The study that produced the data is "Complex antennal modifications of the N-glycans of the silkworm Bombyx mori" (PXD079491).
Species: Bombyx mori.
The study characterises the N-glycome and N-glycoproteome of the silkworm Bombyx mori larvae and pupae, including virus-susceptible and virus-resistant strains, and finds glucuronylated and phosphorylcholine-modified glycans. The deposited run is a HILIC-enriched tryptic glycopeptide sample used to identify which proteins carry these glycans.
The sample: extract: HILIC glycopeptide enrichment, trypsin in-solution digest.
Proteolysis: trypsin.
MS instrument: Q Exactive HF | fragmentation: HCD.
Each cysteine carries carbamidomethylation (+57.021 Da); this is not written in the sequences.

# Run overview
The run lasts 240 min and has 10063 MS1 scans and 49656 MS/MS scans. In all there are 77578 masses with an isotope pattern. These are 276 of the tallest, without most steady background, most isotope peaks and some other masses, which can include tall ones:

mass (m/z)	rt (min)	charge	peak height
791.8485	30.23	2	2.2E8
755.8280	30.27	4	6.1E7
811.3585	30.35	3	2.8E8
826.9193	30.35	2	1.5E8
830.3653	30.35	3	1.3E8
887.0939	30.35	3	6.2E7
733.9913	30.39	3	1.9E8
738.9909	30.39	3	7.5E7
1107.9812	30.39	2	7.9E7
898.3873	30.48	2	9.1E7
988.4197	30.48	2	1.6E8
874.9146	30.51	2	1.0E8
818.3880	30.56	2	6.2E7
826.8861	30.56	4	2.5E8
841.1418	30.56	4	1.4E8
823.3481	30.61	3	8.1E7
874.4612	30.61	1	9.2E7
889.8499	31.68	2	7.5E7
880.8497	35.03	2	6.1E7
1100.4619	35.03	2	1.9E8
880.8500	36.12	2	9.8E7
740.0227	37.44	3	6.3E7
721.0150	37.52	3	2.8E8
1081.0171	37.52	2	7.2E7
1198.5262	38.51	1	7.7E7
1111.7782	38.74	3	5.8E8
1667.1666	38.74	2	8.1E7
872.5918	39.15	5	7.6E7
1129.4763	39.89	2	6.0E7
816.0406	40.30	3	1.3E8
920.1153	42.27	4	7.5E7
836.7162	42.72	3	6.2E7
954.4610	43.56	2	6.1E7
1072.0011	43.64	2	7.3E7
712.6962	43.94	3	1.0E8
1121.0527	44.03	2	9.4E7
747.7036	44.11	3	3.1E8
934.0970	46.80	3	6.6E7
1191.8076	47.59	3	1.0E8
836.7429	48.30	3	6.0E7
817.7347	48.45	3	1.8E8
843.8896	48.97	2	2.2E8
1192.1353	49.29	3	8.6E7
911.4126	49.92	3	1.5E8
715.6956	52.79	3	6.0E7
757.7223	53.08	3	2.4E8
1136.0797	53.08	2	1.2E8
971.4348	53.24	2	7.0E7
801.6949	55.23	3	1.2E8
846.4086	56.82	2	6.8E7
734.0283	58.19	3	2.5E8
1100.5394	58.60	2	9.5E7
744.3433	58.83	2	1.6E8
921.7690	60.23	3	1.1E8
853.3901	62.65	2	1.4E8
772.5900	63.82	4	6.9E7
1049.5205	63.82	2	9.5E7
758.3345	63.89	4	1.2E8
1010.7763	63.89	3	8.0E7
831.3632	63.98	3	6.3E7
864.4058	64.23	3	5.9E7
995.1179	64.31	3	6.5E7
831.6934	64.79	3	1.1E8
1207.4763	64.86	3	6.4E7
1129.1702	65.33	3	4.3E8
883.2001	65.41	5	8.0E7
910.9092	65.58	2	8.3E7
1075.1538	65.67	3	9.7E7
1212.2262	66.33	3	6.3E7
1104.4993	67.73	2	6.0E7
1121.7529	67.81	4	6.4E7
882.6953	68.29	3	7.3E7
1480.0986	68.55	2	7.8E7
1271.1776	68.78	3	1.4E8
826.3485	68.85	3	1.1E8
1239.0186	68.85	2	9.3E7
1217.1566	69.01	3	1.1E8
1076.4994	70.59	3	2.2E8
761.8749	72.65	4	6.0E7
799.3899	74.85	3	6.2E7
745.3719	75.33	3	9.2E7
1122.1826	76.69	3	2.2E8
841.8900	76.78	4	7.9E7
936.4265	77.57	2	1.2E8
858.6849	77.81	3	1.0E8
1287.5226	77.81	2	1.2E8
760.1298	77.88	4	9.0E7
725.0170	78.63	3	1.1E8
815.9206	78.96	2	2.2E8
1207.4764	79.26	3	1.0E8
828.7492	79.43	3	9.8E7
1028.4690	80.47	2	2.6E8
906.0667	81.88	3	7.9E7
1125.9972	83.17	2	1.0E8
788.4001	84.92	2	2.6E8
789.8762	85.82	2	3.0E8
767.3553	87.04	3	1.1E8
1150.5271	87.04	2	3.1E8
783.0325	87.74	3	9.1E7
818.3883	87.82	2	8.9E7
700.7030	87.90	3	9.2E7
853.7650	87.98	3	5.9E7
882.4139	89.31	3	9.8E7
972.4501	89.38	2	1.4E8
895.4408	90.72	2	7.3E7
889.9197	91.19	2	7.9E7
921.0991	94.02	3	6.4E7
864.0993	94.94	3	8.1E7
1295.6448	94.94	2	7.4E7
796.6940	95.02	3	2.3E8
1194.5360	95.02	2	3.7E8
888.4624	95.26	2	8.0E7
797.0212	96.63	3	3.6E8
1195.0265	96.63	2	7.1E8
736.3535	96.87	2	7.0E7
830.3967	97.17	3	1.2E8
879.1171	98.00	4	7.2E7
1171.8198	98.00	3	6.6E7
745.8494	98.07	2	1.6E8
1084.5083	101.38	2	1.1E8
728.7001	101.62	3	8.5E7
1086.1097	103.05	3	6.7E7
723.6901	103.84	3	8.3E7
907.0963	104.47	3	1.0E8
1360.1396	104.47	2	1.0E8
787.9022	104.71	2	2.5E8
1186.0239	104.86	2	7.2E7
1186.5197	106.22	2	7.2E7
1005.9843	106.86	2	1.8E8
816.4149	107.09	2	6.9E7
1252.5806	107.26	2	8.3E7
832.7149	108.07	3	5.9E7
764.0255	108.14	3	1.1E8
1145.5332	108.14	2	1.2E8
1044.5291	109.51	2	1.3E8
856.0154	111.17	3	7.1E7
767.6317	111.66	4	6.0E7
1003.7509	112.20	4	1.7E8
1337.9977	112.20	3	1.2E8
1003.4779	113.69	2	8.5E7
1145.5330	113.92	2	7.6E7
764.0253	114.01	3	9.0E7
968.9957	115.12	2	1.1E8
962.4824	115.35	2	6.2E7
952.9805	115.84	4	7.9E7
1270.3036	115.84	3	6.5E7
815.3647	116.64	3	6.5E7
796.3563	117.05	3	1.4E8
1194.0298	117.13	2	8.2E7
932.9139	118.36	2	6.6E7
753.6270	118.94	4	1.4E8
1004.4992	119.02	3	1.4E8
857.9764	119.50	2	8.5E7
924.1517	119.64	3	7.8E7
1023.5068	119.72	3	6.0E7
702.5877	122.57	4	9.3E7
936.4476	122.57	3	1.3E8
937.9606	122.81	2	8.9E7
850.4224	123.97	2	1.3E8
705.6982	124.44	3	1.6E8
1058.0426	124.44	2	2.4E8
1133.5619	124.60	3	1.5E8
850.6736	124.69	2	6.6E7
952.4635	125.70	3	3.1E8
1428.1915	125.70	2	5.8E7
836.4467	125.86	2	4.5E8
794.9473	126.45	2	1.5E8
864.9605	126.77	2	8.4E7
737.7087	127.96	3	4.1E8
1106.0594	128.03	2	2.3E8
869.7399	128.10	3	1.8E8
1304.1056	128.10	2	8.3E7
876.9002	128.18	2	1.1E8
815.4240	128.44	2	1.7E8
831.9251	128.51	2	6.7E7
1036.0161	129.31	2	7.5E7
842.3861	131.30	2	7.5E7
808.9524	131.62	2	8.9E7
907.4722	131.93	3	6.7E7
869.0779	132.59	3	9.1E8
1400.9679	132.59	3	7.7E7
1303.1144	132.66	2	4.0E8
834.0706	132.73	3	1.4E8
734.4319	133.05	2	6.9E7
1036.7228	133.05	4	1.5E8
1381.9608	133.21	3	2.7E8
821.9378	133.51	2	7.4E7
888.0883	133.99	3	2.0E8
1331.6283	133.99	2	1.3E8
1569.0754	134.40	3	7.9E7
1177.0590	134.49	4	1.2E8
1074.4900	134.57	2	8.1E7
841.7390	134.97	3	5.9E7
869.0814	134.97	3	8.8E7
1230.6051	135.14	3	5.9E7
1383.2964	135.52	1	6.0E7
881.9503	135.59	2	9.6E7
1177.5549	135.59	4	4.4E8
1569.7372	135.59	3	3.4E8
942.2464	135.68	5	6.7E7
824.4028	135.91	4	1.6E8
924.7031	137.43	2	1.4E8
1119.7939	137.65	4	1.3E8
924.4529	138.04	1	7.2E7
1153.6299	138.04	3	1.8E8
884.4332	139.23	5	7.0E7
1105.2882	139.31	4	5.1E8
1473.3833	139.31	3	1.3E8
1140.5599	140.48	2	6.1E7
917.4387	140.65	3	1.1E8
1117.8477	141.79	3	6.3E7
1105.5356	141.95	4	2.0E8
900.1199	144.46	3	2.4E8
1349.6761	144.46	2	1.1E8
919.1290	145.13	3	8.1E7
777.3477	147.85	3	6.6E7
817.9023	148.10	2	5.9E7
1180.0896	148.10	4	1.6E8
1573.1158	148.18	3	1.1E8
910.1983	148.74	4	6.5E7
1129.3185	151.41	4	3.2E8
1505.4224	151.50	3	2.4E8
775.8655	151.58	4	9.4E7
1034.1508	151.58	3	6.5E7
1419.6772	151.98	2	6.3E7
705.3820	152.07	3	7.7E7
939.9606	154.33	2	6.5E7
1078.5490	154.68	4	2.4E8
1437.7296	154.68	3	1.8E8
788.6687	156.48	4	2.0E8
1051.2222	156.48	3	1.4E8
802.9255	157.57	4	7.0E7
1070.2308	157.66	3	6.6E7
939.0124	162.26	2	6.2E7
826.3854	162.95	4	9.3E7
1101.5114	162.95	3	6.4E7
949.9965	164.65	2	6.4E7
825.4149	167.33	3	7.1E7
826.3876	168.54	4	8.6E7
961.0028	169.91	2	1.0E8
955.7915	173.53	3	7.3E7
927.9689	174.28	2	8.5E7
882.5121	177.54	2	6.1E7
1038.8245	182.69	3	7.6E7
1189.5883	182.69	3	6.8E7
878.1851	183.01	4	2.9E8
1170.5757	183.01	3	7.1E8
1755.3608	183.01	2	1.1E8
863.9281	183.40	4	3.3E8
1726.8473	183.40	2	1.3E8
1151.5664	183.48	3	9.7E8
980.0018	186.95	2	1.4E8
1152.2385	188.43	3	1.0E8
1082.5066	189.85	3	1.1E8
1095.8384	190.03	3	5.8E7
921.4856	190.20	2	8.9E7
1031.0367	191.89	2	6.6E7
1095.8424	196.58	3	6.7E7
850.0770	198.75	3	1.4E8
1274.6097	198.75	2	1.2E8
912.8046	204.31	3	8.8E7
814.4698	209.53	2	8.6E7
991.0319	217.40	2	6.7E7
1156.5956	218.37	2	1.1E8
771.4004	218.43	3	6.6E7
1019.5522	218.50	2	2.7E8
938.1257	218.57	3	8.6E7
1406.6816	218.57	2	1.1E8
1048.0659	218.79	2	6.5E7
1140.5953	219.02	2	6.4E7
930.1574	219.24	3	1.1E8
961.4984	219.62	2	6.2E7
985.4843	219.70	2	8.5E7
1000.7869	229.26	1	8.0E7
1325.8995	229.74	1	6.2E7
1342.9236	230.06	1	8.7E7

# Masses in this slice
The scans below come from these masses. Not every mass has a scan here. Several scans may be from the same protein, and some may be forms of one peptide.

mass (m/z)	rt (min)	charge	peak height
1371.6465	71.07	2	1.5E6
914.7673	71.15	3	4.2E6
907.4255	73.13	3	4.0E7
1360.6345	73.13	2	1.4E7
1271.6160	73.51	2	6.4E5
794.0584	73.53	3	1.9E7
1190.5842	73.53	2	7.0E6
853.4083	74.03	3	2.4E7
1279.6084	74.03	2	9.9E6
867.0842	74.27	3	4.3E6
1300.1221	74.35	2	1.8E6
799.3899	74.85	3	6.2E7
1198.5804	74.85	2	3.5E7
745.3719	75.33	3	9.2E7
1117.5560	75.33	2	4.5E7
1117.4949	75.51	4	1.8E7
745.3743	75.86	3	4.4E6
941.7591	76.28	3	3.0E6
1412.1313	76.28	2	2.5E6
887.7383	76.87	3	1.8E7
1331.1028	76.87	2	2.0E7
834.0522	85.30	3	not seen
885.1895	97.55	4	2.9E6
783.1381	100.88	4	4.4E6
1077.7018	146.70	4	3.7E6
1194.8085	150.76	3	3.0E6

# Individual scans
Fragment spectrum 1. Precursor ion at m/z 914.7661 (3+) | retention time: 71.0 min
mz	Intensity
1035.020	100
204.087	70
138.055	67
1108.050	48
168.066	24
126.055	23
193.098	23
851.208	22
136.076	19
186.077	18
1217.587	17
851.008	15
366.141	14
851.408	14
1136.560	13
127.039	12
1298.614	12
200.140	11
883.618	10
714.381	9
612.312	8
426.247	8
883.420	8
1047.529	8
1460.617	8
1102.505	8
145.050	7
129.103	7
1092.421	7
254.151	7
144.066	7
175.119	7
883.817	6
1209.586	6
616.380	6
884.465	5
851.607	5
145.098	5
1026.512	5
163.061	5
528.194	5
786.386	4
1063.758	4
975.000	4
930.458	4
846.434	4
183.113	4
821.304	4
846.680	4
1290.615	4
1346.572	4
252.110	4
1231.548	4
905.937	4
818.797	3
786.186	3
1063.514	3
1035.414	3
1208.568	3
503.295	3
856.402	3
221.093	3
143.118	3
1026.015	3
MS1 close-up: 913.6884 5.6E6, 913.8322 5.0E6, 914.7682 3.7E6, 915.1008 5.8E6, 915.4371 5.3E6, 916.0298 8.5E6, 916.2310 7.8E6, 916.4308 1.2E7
Fragment ions: no assignments
ID: unknown

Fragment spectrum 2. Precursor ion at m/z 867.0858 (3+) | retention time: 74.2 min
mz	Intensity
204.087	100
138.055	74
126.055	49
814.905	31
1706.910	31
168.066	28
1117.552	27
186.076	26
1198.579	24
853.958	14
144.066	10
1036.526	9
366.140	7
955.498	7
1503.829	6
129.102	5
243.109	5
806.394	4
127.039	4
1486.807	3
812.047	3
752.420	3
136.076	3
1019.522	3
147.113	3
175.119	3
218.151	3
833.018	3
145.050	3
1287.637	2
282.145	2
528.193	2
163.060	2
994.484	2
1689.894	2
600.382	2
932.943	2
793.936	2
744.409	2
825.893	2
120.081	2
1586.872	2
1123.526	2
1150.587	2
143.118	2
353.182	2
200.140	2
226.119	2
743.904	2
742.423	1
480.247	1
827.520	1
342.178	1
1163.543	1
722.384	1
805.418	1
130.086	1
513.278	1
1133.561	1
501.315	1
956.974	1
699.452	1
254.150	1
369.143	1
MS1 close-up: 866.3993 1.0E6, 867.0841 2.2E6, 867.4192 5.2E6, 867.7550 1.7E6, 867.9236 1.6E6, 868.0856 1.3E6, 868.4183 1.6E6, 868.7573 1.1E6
Fragment ions: 147.113: y1 +K, 501.315: y4 +TRP, 600.382: y5 +V, 699.452: y6 +V, 129.102: y1-H2O, 130.086: y1-NH3, 138.055: oxonium HexNAc fragment, 144.066: oxonium HexNAc fragment, 168.066: oxonium HexNAc-2H2O, 186.076: oxonium HexNAc-H2O, 204.087: oxonium HexNAc, 366.140: oxonium HexHexNAc, 528.193: oxonium Hex2HexNAc, 752.420: Y0²⁺, 853.958: Y1²⁺, 955.498: Y2²⁺, 1036.526: Y3²⁺, 1117.552: Y4²⁺, 1198.579: Y5²⁺, 1503.829: Y0, 1706.910: Y1, 136.076: immonium Y
ID: ANYTNLQVVTRPK with an N-glycan of about 1095 Da, composition not settled
Chance of being right: 0.90
Other candidates: -

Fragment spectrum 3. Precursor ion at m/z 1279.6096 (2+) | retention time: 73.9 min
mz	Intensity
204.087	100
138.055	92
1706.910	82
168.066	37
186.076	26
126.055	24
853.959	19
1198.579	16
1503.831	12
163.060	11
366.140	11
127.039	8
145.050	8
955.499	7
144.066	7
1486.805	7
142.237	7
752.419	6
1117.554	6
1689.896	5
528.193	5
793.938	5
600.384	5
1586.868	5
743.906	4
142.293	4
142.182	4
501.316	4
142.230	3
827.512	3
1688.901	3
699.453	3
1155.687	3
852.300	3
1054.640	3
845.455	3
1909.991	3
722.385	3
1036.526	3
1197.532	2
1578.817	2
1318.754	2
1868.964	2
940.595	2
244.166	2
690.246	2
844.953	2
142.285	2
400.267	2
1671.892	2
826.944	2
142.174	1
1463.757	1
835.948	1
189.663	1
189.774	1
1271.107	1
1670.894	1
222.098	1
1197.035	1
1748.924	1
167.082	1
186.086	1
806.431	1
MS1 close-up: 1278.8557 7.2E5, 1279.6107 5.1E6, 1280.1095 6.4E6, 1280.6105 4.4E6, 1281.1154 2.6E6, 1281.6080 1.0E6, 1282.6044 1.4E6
Fragment ions: 244.166: y2 +PK, 400.267: y3 +R, 501.316: y4 +T, 600.384: y5 +V, 699.453: y6 +V, 827.512: y7 +Q, 940.595: y8 +L, 1054.640: y9 +N, 1155.687: y10 +T, 1318.754: y11 +Y, 186.086: b2 +AN, 138.055: oxonium HexNAc fragment, 144.066: oxonium HexNAc fragment, 168.066: oxonium HexNAc-2H2O, 186.076: oxonium HexNAc-H2O, 204.087: oxonium HexNAc, 366.140: oxonium HexHexNAc, 528.193: oxonium Hex2HexNAc, 752.419: Y0²⁺, 853.959: Y1²⁺, 955.499: Y2²⁺, 1036.526: Y3²⁺, 1117.554: Y4²⁺, 1198.579: Y5²⁺, 1503.831: Y0, 1706.910: Y1, 1909.991: Y2
ID: AN(HexNAc2Hex4)YTNLQVVTRPK
Chance of being right: 0.90
Other candidates: -

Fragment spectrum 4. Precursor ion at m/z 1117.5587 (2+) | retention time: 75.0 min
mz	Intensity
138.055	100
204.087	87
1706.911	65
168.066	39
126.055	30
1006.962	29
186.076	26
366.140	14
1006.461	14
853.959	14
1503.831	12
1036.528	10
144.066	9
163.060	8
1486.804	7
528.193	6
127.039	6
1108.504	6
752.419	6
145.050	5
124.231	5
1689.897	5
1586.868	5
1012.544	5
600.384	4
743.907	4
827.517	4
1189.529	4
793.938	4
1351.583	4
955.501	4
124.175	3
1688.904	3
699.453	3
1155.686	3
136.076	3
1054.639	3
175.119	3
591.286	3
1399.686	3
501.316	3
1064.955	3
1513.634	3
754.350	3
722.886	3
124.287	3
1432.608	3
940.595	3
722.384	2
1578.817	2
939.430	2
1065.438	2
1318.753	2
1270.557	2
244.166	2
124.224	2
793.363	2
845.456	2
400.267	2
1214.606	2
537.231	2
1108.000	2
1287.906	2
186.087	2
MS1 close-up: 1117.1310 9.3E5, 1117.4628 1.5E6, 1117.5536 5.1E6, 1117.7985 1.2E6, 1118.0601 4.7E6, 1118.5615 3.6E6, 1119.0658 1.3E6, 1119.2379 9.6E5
Fragment ions: 244.166: y2 +PK, 400.267: y3 +R, 501.316: y4 +T, 600.384: y5 +V, 699.453: y6 +V, 827.517: y7 +Q, 940.595: y8 +L, 1054.639: y9 +N, 1155.686: y10 +T, 1318.753: y11 +Y, 186.087: b2 +AN, 138.055: oxonium HexNAc fragment, 144.066: oxonium HexNAc fragment, 168.066: oxonium HexNAc-2H2O, 186.076: oxonium HexNAc-H2O, 204.087: oxonium HexNAc, 366.140: oxonium HexHexNAc, 528.193: oxonium Hex2HexNAc, 752.419: Y0²⁺, 853.959: Y1²⁺, 955.501: Y2²⁺, 1036.528: Y3²⁺, 1503.831: Y0, 1706.911: Y1, 136.076: immonium Y
ID: ANYTNLQVVTRPK, glycosylated (about 730 Da of glycan, composition uncertain)
Chance of being right: 0.90
Other candidates: -

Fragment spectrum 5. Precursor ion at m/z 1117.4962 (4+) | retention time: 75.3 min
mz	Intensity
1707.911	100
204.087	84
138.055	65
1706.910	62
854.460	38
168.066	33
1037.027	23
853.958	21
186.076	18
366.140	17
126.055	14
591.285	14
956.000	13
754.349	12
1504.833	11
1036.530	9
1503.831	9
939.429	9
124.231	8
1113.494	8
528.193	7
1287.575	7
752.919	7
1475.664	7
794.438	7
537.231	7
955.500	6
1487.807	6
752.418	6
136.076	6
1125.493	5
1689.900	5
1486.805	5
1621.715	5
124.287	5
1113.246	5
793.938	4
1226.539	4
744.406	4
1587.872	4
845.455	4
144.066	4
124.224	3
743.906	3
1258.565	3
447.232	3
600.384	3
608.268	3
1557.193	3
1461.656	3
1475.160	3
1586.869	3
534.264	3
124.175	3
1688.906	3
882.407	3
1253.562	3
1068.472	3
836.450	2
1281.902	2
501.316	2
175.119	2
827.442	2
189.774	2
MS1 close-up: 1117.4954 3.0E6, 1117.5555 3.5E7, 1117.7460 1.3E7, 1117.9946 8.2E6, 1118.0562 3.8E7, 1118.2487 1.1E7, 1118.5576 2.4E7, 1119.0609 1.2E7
Fragment ions: no assignments
ID: no peptide assigned

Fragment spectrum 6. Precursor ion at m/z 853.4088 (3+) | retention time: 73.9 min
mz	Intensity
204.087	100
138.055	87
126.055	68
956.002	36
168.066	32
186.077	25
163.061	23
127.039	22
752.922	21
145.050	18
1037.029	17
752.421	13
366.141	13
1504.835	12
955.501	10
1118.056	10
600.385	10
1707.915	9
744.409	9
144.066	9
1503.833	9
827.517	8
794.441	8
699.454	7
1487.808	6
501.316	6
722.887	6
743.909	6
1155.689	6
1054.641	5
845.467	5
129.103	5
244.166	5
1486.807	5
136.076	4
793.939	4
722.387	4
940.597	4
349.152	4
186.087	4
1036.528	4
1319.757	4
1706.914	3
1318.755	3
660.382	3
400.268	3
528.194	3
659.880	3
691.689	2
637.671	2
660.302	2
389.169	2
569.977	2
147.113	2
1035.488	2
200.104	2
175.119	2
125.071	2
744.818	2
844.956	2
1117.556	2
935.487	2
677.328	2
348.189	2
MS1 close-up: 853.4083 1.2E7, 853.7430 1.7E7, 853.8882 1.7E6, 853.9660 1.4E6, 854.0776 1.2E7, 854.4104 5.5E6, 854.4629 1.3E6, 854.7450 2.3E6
Fragment ions: 147.113: y1 +K, 244.166: y2 +P, 400.268: y3 +R, 501.316: y4 +T, 600.385: y5 +V, 699.454: y6 +V, 827.517: y7 +Q, 940.597: y8 +L, 1054.641: y9 +N, 1155.689: y10 +T, 1318.755: y11 +Y, 659.880: y11²⁺, 186.087: b2 +AN, 349.152: b3 +Y, 677.328: b6 +TNL, 129.103: y1-H2O, 660.302: b6-NH3, 138.055: oxonium HexNAc fragment, 144.066: oxonium HexNAc fragment, 168.066: oxonium HexNAc-2H2O, 186.077: oxonium HexNAc-H2O, 204.087: oxonium HexNAc, 366.141: oxonium HexHexNAc, 528.194: oxonium Hex2HexNAc, 752.421: Y0²⁺, 955.501: Y2²⁺, 1036.528: Y3²⁺, 1117.556: Y4²⁺, 1503.833: Y0, 1706.914: Y1, 136.076: immonium Y, 660.382: y11²⁺ 13C, 752.922: Y0²⁺ 13C, 1319.757: y11 13C, 1504.835: Y0 13C
ID: AN(HexNAc2Hex4)YTNLQVVTRPK
Chance of being right: 0.90
Other candidates: -

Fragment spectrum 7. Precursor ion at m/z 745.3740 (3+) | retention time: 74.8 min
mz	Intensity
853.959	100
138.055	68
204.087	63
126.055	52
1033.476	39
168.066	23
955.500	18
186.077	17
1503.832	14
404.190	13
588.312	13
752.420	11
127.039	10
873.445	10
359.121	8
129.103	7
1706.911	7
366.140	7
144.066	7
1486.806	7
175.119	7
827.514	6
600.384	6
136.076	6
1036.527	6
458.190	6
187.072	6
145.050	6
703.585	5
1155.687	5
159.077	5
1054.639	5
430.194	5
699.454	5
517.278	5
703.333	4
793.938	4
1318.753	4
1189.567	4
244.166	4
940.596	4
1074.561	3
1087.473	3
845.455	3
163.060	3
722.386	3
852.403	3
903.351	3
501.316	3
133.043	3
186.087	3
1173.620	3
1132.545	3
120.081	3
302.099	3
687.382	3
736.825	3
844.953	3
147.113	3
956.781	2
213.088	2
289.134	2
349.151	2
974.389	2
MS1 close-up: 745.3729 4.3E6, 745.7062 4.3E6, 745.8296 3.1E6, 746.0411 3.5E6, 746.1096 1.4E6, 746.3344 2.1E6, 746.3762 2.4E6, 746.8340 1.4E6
Fragment ions: 147.113: y1 +K, 244.166: y2 +P, 501.316: y4 +TR, 600.384: y5 +V, 699.454: y6 +V, 827.514: y7 +Q, 940.596: y8 +L, 1054.639: y9 +N, 1155.687: y10 +T, 1318.753: y11 +Y, 186.087: b2 +AN, 349.151: b3 +Y, 129.103: y1-H2O, 138.055: oxonium HexNAc fragment, 144.066: oxonium HexNAc fragment, 168.066: oxonium HexNAc-2H2O, 186.077: oxonium HexNAc-H2O, 204.087: oxonium HexNAc, 366.140: oxonium HexHexNAc, 752.420: Y0²⁺, 853.959: Y1²⁺, 955.500: Y2²⁺, 1036.527: Y3²⁺, 1503.832: Y0, 1706.911: Y1, 136.076: immonium Y
ID: AN(HexNAc2Hex2)YTNLQVVTRPK
Chance of being right: 0.90
Other candidates: -

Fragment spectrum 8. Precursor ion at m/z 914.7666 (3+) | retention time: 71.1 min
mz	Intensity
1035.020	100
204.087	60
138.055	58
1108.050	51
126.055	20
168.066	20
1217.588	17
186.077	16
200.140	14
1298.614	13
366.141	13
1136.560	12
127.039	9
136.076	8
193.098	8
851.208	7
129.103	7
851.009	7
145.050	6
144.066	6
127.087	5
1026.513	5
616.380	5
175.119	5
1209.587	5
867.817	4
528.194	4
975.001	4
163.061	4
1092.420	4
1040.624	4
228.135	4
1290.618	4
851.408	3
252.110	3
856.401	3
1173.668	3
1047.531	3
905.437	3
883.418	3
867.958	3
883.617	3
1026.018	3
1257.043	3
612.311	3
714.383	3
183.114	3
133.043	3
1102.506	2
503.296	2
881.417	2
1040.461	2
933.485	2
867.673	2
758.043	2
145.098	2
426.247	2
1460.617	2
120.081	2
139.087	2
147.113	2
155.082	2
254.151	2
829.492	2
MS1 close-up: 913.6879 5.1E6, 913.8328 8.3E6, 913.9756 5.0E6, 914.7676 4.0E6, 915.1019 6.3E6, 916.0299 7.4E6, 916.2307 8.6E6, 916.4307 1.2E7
Fragment ions: 175.119: y1 +R, 503.296: y5, 616.380: y6 +I, 829.492: y8 +NV, 1173.668: y12, 138.055: oxonium HexNAc fragment, 144.066: oxonium HexNAc fragment, 168.066: oxonium HexNAc-2H2O, 186.077: oxonium HexNAc-H2O, 204.087: oxonium HexNAc, 366.141: oxonium HexHexNAc, 528.194: oxonium Hex2HexNAc, 758.043: Y2³⁺, 933.485: Y0²⁺, 1035.020: Y1²⁺, 1108.050: Y1+Fuc²⁺, 1136.560: Y2²⁺, 1209.587: Y2+Fuc²⁺, 1217.588: Y3²⁺, 1298.614: Y4²⁺, 136.076: immonium Y
ID: SRYGN(HexNAc2Hex2Fuc1)DTATANVIVTGAR
Chance of being right: 0.90
Other candidates: -

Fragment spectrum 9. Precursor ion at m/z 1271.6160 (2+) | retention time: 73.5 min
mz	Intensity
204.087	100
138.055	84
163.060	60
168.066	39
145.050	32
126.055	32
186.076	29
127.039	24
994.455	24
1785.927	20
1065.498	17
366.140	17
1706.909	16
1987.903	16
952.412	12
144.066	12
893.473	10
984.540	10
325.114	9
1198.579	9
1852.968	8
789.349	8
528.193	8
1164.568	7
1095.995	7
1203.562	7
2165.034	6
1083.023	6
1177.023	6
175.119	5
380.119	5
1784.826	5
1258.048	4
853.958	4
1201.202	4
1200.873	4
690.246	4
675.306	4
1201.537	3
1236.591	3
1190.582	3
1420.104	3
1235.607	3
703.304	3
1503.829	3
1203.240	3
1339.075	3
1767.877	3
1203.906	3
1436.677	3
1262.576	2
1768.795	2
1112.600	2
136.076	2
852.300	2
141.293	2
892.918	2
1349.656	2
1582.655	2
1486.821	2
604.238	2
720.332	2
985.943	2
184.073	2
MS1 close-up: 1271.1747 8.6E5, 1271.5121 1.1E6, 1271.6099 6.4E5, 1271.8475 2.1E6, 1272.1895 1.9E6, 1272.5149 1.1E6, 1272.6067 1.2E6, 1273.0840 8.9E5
Fragment ions: no assignments
ID: none found

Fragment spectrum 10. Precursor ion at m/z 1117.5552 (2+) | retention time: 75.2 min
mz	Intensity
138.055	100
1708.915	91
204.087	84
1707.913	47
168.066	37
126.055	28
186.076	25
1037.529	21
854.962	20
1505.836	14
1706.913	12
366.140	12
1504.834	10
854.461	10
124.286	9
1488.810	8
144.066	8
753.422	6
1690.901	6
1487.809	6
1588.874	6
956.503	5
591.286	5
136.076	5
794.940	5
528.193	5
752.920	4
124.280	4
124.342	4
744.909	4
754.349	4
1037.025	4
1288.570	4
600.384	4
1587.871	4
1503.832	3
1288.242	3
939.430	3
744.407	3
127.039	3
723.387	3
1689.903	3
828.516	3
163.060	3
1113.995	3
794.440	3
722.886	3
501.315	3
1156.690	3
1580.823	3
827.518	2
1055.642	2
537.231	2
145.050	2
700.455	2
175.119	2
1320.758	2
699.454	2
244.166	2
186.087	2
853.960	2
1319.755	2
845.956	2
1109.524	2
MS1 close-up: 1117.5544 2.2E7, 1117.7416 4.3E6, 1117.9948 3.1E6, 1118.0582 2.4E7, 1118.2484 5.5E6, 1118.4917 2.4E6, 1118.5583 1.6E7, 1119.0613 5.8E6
Fragment ions: 244.166: y2 +PK, 501.315: y4 +TR, 600.384: y5 +V, 699.454: y6 +V, 827.518: y7 +Q, 186.087: b2 +AN, 138.055: oxonium HexNAc fragment, 144.066: oxonium HexNAc fragment, 168.066: oxonium HexNAc-2H2O, 186.076: oxonium HexNAc-H2O, 204.087: oxonium HexNAc, 366.140: oxonium HexHexNAc, 528.193: oxonium Hex2HexNAc, 853.960: Y1²⁺, 1503.832: Y0, 1706.913: Y1, 136.076: immonium Y
ID: AN(HexNAc2Hex2)YTNLQVVTRPK
Chance of being right: 0.90
Other candidates: -

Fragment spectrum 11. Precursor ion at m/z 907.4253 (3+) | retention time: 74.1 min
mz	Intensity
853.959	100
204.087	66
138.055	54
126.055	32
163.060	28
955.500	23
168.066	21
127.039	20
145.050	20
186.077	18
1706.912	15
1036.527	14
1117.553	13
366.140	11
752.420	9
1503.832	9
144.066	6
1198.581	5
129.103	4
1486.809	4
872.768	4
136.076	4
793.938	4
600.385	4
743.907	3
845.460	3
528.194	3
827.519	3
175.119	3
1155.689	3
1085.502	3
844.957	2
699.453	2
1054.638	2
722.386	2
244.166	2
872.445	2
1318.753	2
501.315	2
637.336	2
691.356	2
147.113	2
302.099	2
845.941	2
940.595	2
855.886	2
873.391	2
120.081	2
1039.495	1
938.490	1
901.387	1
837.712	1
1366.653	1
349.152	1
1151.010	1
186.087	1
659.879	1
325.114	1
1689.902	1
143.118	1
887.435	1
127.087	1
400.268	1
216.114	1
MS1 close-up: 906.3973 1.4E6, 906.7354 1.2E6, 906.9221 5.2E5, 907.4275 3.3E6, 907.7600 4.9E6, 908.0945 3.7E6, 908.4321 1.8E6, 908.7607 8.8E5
Fragment ions: 147.113: y1 +K, 244.166: y2 +P, 400.268: y3 +R, 501.315: y4 +T, 600.385: y5 +V, 699.453: y6 +V, 827.519: y7 +Q, 940.595: y8 +L, 1054.638: y9 +N, 1155.689: y10 +T, 1318.753: y11 +Y, 659.879: y11²⁺, 186.087: b2 +AN, 349.152: b3 +Y, 129.103: y1-H2O, 887.435: b8-NH3, 138.055: oxonium HexNAc fragment, 144.066: oxonium HexNAc fragment, 168.066: oxonium HexNAc-2H2O, 186.077: oxonium HexNAc-H2O, 204.087: oxonium HexNAc, 366.140: oxonium HexHexNAc, 528.194: oxonium Hex2HexNAc, 637.336: Y2³⁺, 691.356: Y3³⁺, 752.420: Y0²⁺, 853.959: Y1²⁺, 955.500: Y2²⁺, 1036.527: Y3²⁺, 1117.553: Y4²⁺, 1198.581: Y5²⁺, 1503.832: Y0, 1706.912: Y1, 136.076: immonium Y
ID: AN(HexNAc2Hex5)YTNLQVVTRPK
Chance of being right: 0.90
Other candidates: -

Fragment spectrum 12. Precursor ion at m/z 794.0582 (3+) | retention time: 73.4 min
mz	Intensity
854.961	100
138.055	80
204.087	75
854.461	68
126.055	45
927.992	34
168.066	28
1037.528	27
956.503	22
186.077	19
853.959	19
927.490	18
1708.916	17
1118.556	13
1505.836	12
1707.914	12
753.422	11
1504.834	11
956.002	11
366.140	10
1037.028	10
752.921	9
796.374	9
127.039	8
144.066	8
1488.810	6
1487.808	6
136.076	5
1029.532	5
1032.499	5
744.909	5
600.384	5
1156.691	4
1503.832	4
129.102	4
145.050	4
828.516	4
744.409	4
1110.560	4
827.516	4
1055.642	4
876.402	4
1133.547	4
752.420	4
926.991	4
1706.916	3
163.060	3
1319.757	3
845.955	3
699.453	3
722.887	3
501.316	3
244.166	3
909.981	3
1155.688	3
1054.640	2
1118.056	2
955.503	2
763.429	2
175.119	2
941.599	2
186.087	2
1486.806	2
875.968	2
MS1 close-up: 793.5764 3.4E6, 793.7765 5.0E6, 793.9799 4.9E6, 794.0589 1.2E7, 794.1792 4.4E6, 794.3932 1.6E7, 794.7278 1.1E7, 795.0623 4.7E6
Fragment ions: 244.166: y2 +PK, 501.316: y4 +TR, 600.384: y5 +V, 699.453: y6 +V, 827.516: y7 +Q, 1054.640: y9 +NL, 1155.688: y10 +T, 186.087: b2 +AN, 129.102: y1-H2O, 138.055: oxonium HexNAc fragment, 144.066: oxonium HexNAc fragment, 168.066: oxonium HexNAc-2H2O, 186.077: oxonium HexNAc-H2O, 204.087: oxonium HexNAc, 366.140: oxonium HexHexNAc, 752.420: Y0²⁺, 853.959: Y1²⁺, 926.991: Y1+Fuc²⁺, 955.503: Y2²⁺, 1503.832: Y0, 1706.916: Y1, 136.076: immonium Y, 828.516: y7 13C
ID: AN(HexNAc2Hex2Fuc1)YTNLQVVTRPK
Chance of being right: 0.90
Other candidates: -

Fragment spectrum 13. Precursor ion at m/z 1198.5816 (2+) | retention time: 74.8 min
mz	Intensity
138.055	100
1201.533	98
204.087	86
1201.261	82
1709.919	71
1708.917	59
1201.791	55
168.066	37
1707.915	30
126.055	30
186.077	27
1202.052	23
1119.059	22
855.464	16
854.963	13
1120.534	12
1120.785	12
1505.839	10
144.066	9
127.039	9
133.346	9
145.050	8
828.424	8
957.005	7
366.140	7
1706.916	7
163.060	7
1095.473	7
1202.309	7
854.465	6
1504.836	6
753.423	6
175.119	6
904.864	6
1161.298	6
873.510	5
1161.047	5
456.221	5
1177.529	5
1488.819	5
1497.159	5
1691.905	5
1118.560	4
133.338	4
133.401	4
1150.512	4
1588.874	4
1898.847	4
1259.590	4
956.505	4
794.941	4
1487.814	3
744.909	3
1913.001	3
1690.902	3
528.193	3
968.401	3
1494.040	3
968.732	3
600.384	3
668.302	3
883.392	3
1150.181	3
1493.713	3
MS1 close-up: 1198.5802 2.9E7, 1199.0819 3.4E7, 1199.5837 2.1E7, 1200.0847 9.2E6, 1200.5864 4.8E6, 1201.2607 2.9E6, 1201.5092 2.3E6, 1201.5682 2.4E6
Fragment ions: no assignments
ID: unknown

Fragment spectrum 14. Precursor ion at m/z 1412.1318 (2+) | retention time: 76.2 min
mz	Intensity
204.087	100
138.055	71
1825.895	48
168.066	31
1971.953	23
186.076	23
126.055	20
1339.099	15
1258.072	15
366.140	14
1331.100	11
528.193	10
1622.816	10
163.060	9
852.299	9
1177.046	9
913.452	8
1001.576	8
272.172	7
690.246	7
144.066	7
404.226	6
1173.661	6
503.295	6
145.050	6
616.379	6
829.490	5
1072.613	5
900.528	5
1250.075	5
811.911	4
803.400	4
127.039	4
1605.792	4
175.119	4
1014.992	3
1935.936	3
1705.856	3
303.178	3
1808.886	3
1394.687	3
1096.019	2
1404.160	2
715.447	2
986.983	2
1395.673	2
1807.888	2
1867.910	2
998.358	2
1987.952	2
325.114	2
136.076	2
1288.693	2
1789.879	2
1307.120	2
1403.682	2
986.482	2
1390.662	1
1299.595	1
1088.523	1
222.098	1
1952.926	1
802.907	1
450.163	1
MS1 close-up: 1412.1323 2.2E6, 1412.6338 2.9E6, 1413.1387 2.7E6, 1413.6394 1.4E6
Fragment ions: 175.119: y1 +R, 303.178: y3 +GA, 404.226: y4 +T, 503.295: y5 +V, 616.379: y6 +I, 715.447: y7 +V, 829.490: y8 +N, 900.528: y9 +A, 1001.576: y10 +T, 1072.613: y11 +A, 1173.661: y12 +T, 1288.693: y13 +D, 450.163: b4, 138.055: oxonium HexNAc fragment, 144.066: oxonium HexNAc fragment, 168.066: oxonium HexNAc-2H2O, 186.076: oxonium HexNAc-H2O, 204.087: oxonium HexNAc, 366.140: oxonium HexHexNAc, 528.193: oxonium Hex2HexNAc, 811.911: Y0²⁺, 913.452: Y1²⁺, 986.482: Y1+Fuc²⁺, 1014.992: Y2²⁺, 1096.019: Y3²⁺, 1177.046: Y4²⁺, 1258.072: Y5²⁺, 1622.816: Y0, 1825.895: Y1, 1971.953: Y1+Fuc, 136.076: immonium Y, 986.983: Y1+Fuc²⁺ 13C
ID: YGN(HexNAc2Hex4Fuc1)DTATANVIVTGAR
Chance of being right: 0.90
Other candidates: -

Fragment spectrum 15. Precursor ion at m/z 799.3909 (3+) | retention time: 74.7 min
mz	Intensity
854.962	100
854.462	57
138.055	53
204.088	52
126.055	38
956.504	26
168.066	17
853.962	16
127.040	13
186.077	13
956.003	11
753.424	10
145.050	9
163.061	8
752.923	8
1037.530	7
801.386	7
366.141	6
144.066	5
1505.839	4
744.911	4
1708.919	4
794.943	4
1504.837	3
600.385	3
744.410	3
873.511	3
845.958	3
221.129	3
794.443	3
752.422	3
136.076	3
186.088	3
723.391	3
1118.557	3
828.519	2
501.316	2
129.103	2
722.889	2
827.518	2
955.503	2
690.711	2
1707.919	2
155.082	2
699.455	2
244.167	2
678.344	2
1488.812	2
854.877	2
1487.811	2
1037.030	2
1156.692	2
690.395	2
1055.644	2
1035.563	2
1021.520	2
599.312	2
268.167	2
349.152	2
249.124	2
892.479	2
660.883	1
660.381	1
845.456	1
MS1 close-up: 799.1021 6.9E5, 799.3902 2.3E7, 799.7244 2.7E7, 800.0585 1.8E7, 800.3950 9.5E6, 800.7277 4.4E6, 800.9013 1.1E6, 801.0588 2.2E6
Fragment ions: 244.167: y2 +PK, 501.316: y4 +TR, 600.385: y5 +V, 699.455: y6 +V, 827.518: y7 +Q, 186.088: b2 +AN, 349.152: b3 +Y, 129.103: y1-H2O, 138.055: oxonium HexNAc fragment, 144.066: oxonium HexNAc fragment, 168.066: oxonium HexNAc-2H2O, 186.077: oxonium HexNAc-H2O, 204.088: oxonium HexNAc, 366.141: oxonium HexHexNAc, 752.422: Y0²⁺, 853.962: Y1²⁺, 955.503: Y2²⁺, 136.076: immonium Y, 828.519: y7 13C
ID: AN(HexNAc2Hex3)YTNLQVVTRPK
Chance of being right: 0.90
Other candidates: -

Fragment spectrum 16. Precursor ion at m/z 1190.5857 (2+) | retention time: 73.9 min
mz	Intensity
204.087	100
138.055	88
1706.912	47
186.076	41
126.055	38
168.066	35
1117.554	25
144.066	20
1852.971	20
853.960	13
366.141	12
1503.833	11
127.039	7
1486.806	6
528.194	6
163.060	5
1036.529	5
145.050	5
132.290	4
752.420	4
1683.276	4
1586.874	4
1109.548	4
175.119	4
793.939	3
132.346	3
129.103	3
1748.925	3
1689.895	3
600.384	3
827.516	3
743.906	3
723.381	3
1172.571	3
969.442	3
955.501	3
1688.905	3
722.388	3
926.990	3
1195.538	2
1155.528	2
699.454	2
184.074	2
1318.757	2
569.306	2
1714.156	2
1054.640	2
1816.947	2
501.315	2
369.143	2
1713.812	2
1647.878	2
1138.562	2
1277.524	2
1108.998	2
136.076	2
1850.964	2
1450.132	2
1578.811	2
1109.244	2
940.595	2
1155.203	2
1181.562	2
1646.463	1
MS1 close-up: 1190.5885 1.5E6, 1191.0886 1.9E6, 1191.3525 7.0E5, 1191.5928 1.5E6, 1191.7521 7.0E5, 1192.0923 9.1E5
Fragment ions: 501.315: y4, 600.384: y5 +V, 699.454: y6 +V, 827.516: y7 +Q, 940.595: y8 +L, 1054.640: y9 +N, 1318.757: y11 +YT, 129.103: y1-H2O, 138.055: oxonium HexNAc fragment, 144.066: oxonium HexNAc fragment, 168.066: oxonium HexNAc-2H2O, 186.076: oxonium HexNAc-H2O, 204.087: oxonium HexNAc, 366.141: oxonium HexHexNAc, 528.194: oxonium Hex2HexNAc, 752.420: Y0²⁺, 853.960: Y1²⁺, 926.990: Y1+Fuc²⁺, 955.501: Y2²⁺, 1036.529: Y3²⁺, 1117.554: Y4²⁺, 1503.833: Y0, 1706.912: Y1, 1852.971: Y1+Fuc, 136.076: immonium Y
ID: AN(HexNAc2Hex2Fuc1)YTNLQVVTRPK
Chance of being right: 0.90
Other candidates: -

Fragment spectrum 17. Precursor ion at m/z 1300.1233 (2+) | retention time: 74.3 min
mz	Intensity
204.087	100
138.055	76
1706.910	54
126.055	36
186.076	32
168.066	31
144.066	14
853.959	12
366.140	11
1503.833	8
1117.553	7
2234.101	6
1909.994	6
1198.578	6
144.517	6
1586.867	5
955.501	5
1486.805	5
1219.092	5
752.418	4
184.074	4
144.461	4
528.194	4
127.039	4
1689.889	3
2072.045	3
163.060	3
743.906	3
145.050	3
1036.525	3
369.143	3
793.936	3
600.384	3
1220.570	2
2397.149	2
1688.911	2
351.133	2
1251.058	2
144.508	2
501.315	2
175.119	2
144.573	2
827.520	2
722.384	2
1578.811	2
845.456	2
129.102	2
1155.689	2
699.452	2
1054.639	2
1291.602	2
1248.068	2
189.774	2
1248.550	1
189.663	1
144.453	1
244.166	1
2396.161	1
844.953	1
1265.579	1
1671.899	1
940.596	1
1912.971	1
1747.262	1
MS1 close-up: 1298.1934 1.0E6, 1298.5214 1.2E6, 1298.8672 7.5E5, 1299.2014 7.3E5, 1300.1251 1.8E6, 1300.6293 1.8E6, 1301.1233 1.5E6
Fragment ions: 244.166: y2 +PK, 501.315: y4 +TR, 600.384: y5 +V, 699.452: y6 +V, 940.596: y8 +LQ, 1054.639: y9 +N, 1155.689: y10 +T, 129.102: y1-H2O, 138.055: oxonium HexNAc fragment, 144.066: oxonium HexNAc fragment, 168.066: oxonium HexNAc-2H2O, 186.076: oxonium HexNAc-H2O, 204.087: oxonium HexNAc, 366.140: oxonium HexHexNAc, 528.194: oxonium Hex2HexNAc, 752.418: Y0²⁺, 853.959: Y1²⁺, 955.501: Y2²⁺, 1036.525: Y3²⁺, 1117.553: Y4²⁺, 1198.578: Y5²⁺, 1503.833: Y0, 1706.910: Y1, 1909.994: Y2, 2072.045: Y3, 2234.101: Y4, 2396.161: Y5, 2397.149: Y5 13C
ID: AN(HexNAc3Hex3)YTNLQVVTRPK
Chance of being right: 0.90
Other candidates: -

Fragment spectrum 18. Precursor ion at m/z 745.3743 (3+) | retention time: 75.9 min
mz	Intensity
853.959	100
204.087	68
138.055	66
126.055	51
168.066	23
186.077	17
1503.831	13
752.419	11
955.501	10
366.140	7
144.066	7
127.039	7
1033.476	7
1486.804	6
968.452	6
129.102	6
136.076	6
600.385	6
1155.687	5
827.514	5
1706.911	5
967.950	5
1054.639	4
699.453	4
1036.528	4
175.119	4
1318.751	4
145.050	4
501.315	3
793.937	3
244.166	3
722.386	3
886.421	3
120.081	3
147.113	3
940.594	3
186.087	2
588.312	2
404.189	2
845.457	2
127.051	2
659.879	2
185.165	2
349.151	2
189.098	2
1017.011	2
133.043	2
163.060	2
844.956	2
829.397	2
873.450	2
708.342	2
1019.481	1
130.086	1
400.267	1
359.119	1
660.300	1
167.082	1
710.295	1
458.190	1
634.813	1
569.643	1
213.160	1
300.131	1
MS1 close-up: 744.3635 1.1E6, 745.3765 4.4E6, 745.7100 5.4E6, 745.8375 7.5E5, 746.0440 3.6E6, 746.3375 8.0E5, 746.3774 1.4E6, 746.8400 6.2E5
Fragment ions: 147.113: y1 +K, 244.166: y2 +P, 400.267: y3 +R, 501.315: y4 +T, 600.385: y5 +V, 699.453: y6 +V, 827.514: y7 +Q, 940.594: y8 +L, 1054.639: y9 +N, 1155.687: y10 +T, 1318.751: y11 +Y, 659.879: y11²⁺, 186.087: b2 +AN, 349.151: b3 +Y, 129.102: y1-H2O, 130.086: y1-NH3, 660.300: b6-NH3, 138.055: oxonium HexNAc fragment, 144.066: oxonium HexNAc fragment, 168.066: oxonium HexNAc-2H2O, 186.077: oxonium HexNAc-H2O, 204.087: oxonium HexNAc, 366.140: oxonium HexHexNAc, 569.643: Y1³⁺, 752.419: Y0²⁺, 853.959: Y1²⁺, 955.501: Y2²⁺, 1036.528: Y3²⁺, 1503.831: Y0, 1706.911: Y1, 136.076: immonium Y
ID: ANYTNLQVVTRPK with an N-glycan of about 730 Da, composition not settled
Chance of being right: 0.90
Other candidates: -

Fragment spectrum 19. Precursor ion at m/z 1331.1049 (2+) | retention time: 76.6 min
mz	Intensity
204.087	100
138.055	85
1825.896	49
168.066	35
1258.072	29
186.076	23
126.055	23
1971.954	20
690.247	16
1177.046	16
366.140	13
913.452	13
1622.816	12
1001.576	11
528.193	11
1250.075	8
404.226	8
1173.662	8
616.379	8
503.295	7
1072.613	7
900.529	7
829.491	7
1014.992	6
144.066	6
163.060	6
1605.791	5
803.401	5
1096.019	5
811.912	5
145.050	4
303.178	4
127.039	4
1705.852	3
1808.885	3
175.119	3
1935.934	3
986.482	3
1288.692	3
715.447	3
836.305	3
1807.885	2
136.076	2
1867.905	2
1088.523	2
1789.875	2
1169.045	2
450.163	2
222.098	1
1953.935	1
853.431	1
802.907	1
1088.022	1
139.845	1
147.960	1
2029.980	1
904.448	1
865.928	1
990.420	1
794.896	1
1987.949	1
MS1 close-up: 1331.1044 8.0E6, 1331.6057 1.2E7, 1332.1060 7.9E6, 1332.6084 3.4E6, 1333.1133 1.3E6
Fragment ions: 175.119: y1 +R, 303.178: y3 +GA, 404.226: y4 +T, 503.295: y5 +V, 616.379: y6 +I, 715.447: y7 +V, 829.491: y8 +N, 900.529: y9 +A, 1001.576: y10 +T, 1072.613: y11 +A, 1173.662: y12 +T, 1288.692: y13 +D, 450.163: b4, 990.420: b10-NH3, 138.055: oxonium HexNAc fragment, 144.066: oxonium HexNAc fragment, 168.066: oxonium HexNAc-2H2O, 186.076: oxonium HexNAc-H2O, 204.087: oxonium HexNAc, 366.140: oxonium HexHexNAc, 528.193: oxonium Hex2HexNAc, 811.912: Y0²⁺, 913.452: Y1²⁺, 986.482: Y1+Fuc²⁺, 1014.992: Y2²⁺, 1088.022: Y2+Fuc²⁺, 1096.019: Y3²⁺, 1177.046: Y4²⁺, 1258.072: Y5²⁺, 1622.816: Y0, 1825.896: Y1, 1971.954: Y1+Fuc, 136.076: immonium Y, 1088.523: Y2+Fuc²⁺ 13C
ID: YGN(HexNAc2Hex3Fuc1)DTATANVIVTGAR
Chance of being right: 0.90
Other candidates: -

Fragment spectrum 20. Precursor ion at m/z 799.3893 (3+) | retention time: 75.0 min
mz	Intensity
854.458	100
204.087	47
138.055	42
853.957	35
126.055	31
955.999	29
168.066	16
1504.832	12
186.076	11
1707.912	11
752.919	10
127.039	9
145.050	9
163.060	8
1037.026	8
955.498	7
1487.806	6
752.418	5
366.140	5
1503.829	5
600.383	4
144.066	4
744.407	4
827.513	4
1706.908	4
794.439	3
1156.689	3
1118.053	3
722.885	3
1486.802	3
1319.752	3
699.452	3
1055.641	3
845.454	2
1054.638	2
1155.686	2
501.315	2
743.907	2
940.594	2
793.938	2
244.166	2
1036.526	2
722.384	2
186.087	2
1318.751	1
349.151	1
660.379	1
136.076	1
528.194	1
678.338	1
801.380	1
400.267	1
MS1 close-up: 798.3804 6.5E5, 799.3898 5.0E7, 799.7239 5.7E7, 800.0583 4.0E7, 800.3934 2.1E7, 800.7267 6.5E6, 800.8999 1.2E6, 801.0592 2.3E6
Fragment ions: 244.166: y2 +PK, 400.267: y3 +R, 501.315: y4 +T, 600.383: y5 +V, 699.452: y6 +V, 827.513: y7 +Q, 940.594: y8 +L, 1054.638: y9 +N, 1155.686: y10 +T, 1318.751: y11 +Y, 186.087: b2 +AN, 349.151: b3 +Y, 138.055: oxonium HexNAc fragment, 144.066: oxonium HexNAc fragment, 168.066: oxonium HexNAc-2H2O, 186.076: oxonium HexNAc-H2O, 204.087: oxonium HexNAc, 366.140: oxonium HexHexNAc, 528.194: oxonium Hex2HexNAc, 752.418: Y0²⁺, 853.957: Y1²⁺, 955.498: Y2²⁺, 1036.526: Y3²⁺, 1503.829: Y0, 1706.908: Y1, 136.076: immonium Y, 752.919: Y0²⁺ 13C, 1055.641: y9 13C, 1156.689: y10 13C
ID: AN(HexNAc2Hex3)YTNLQVVTRPK
Chance of being right: 0.90
Other candidates: -

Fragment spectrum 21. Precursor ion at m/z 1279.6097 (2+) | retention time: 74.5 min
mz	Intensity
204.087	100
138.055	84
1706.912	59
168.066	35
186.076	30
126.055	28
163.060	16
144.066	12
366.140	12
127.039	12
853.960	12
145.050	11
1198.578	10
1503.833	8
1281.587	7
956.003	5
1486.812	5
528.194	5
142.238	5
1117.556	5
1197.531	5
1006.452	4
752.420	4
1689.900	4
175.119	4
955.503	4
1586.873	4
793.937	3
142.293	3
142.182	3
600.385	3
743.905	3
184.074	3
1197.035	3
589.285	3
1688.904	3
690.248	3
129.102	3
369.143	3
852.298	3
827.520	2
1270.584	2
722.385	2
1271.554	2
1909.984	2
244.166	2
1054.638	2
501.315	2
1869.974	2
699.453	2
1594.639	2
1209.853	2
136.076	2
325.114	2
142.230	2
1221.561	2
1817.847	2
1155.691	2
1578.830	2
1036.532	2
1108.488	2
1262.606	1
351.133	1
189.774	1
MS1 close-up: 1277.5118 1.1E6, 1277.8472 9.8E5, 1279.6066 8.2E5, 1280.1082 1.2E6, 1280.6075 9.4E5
Fragment ions: 244.166: y2 +PK, 501.315: y4 +TR, 600.385: y5 +V, 699.453: y6 +V, 1054.638: y9 +NLQ, 1155.691: y10 +T, 129.102: y1-H2O, 138.055: oxonium HexNAc fragment, 144.066: oxonium HexNAc fragment, 168.066: oxonium HexNAc-2H2O, 186.076: oxonium HexNAc-H2O, 204.087: oxonium HexNAc, 366.140: oxonium HexHexNAc, 528.194: oxonium Hex2HexNAc, 752.420: Y0²⁺, 853.960: Y1²⁺, 955.503: Y2²⁺, 1036.532: Y3²⁺, 1117.556: Y4²⁺, 1198.578: Y5²⁺, 1503.833: Y0, 1706.912: Y1, 1909.984: Y2, 136.076: immonium Y, 956.003: Y2²⁺ 13C
ID: AN(HexNAc2Hex4)YTNLQVVTRPK
Chance of being right: 0.90
Other candidates: -

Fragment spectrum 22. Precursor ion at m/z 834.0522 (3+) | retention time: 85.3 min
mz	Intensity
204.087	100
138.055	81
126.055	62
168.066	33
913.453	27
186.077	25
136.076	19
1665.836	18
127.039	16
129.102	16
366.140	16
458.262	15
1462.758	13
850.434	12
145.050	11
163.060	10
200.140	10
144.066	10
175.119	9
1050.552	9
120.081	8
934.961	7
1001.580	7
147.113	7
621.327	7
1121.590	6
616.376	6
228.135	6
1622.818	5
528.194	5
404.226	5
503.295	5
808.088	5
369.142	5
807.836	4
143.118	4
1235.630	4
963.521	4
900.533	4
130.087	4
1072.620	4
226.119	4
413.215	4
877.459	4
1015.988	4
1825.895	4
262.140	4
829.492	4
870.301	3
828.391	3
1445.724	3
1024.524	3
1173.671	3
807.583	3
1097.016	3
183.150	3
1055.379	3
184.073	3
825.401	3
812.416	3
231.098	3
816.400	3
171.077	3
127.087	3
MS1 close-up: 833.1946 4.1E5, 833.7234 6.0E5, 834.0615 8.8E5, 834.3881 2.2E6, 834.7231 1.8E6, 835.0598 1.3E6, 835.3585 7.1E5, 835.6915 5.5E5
Fragment ions: 175.119: y1 +R, 404.226: y4 +TGA, 503.295: y5 +V, 616.376: y6 +I, 829.492: y8 +NV, 900.533: y9 +A, 1001.580: y10 +T, 1072.620: y11 +A, 1173.671: y12 +T, 138.055: oxonium HexNAc fragment, 144.066: oxonium HexNAc fragment, 168.066: oxonium HexNAc-2H2O, 186.077: oxonium HexNAc-H2O, 204.087: oxonium HexNAc, 366.140: oxonium HexHexNAc, 528.194: oxonium Hex2HexNAc, 913.453: Y1²⁺, 1622.818: Y0, 1825.895: Y1, 136.076: immonium Y
ID: YGN(HexNAc2Hex2Fuc1)DTATANVIVTGAR picked at isotope +1
Chance of being right: 0.90
Other candidates: -

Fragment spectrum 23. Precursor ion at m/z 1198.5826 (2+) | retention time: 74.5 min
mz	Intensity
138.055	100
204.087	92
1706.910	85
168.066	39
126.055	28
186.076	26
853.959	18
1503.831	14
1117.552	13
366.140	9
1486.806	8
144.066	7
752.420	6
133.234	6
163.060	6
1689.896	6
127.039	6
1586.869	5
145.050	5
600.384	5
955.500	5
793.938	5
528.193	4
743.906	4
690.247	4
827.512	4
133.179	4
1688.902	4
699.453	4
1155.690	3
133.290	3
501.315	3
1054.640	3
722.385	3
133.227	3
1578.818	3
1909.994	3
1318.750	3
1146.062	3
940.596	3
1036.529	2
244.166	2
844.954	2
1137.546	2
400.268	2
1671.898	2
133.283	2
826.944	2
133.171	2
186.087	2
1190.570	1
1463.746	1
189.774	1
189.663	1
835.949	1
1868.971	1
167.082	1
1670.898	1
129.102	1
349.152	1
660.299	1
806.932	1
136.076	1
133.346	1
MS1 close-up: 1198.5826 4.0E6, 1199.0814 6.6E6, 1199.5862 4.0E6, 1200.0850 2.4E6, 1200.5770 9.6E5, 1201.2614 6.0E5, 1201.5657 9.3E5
Fragment ions: 244.166: y2 +PK, 400.268: y3 +R, 501.315: y4 +T, 600.384: y5 +V, 699.453: y6 +V, 827.512: y7 +Q, 940.596: y8 +L, 1054.640: y9 +N, 1155.690: y10 +T, 1318.750: y11 +Y, 186.087: b2 +AN, 349.152: b3 +Y, 129.102: y1-H2O, 660.299: b6-NH3, 138.055: oxonium HexNAc fragment, 144.066: oxonium HexNAc fragment, 168.066: oxonium HexNAc-2H2O, 186.076: oxonium HexNAc-H2O, 204.087: oxonium HexNAc, 366.140: oxonium HexHexNAc, 528.193: oxonium Hex2HexNAc, 752.420: Y0²⁺, 853.959: Y1²⁺, 955.500: Y2²⁺, 1036.529: Y3²⁺, 1117.552: Y4²⁺, 1503.831: Y0, 1706.910: Y1, 1909.994: Y2, 136.076: immonium Y
ID: AN(HexNAc2Hex3)YTNLQVVTRPK
Chance of being right: 0.90
Other candidates: -

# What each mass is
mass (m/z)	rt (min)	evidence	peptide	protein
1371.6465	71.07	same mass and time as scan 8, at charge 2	SRYGN(HexNAc2Hex2Fuc1)DTATANVIVTGAR	Hemolin (A0A8R2R6D9)
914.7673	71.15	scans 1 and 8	SRYGN(HexNAc2Hex2Fuc1)DTATANVIVTGAR	Hemolin (A0A8R2R6D9)
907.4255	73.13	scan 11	AN(HexNAc2Hex5)YTNLQVVTRPK	Hemolin (A0A8R2R6D9)
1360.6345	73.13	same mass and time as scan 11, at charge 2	AN(HexNAc2Hex5)YTNLQVVTRPK	Hemolin (A0A8R2R6D9)
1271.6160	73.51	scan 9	unknown	-
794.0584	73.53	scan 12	AN(HexNAc2Hex2Fuc1)YTNLQVVTRPK	Hemolin (A0A8R2R6D9)
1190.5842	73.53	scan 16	AN(HexNAc2Hex2Fuc1)YTNLQVVTRPK	Hemolin (A0A8R2R6D9)
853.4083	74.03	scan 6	AN(HexNAc2Hex4)YTNLQVVTRPK	Hemolin (A0A8R2R6D9)
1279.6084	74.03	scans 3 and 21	AN(HexNAc2Hex4)YTNLQVVTRPK	Hemolin (A0A8R2R6D9)
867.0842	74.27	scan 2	ANYTNLQVVTRPK plus an N-glycan near 1095 Da; its composition is open	Hemolin (A0A8R2R6D9)
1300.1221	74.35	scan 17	AN(HexNAc3Hex3)YTNLQVVTRPK	Hemolin (A0A8R2R6D9)
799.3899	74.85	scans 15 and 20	AN(HexNAc2Hex3)YTNLQVVTRPK	Hemolin (A0A8R2R6D9)
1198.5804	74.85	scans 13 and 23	AN(HexNAc2Hex3)YTNLQVVTRPK	Hemolin (A0A8R2R6D9)
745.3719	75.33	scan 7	AN(HexNAc2Hex2)YTNLQVVTRPK	Hemolin (A0A8R2R6D9)
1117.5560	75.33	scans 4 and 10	ANYTNLQVVTRPK plus an N-glycan near 730 Da; its composition is open	Hemolin (A0A8R2R6D9)
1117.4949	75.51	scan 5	unknown	-
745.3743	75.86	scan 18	ANYTNLQVVTRPK carrying about 730 Da of N-glycan of unsettled composition	Hemolin (A0A8R2R6D9)
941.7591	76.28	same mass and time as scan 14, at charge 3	YGN(HexNAc2Hex4Fuc1)DTATANVIVTGAR	Hemolin (A0A8R2R6D9)
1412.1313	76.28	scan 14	YGN(HexNAc2Hex4Fuc1)DTATANVIVTGAR	Hemolin (A0A8R2R6D9)
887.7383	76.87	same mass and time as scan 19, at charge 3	YGN(HexNAc2Hex3Fuc1)DTATANVIVTGAR	Hemolin (A0A8R2R6D9)
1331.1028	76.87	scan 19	YGN(HexNAc2Hex3Fuc1)DTATANVIVTGAR	Hemolin (A0A8R2R6D9)
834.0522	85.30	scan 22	YGN(HexNAc2Hex2Fuc1)DTATANVIVTGAR picked at isotope +1	Hemolin (A0A8R2R6D9)
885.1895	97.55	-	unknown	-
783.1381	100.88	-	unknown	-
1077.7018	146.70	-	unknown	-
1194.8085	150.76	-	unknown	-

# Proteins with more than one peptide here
- Scans 2, 3, 4, 6, 7, 8, 10, 11, 12, 14, 15, 16, 17, 18, 19, 20, 21, 22 and 23: 3 peptides of Hemolin (A0A8R2R6D9). These scans cover residues 3084-3096 and 3164-3181 of its 4079 residues.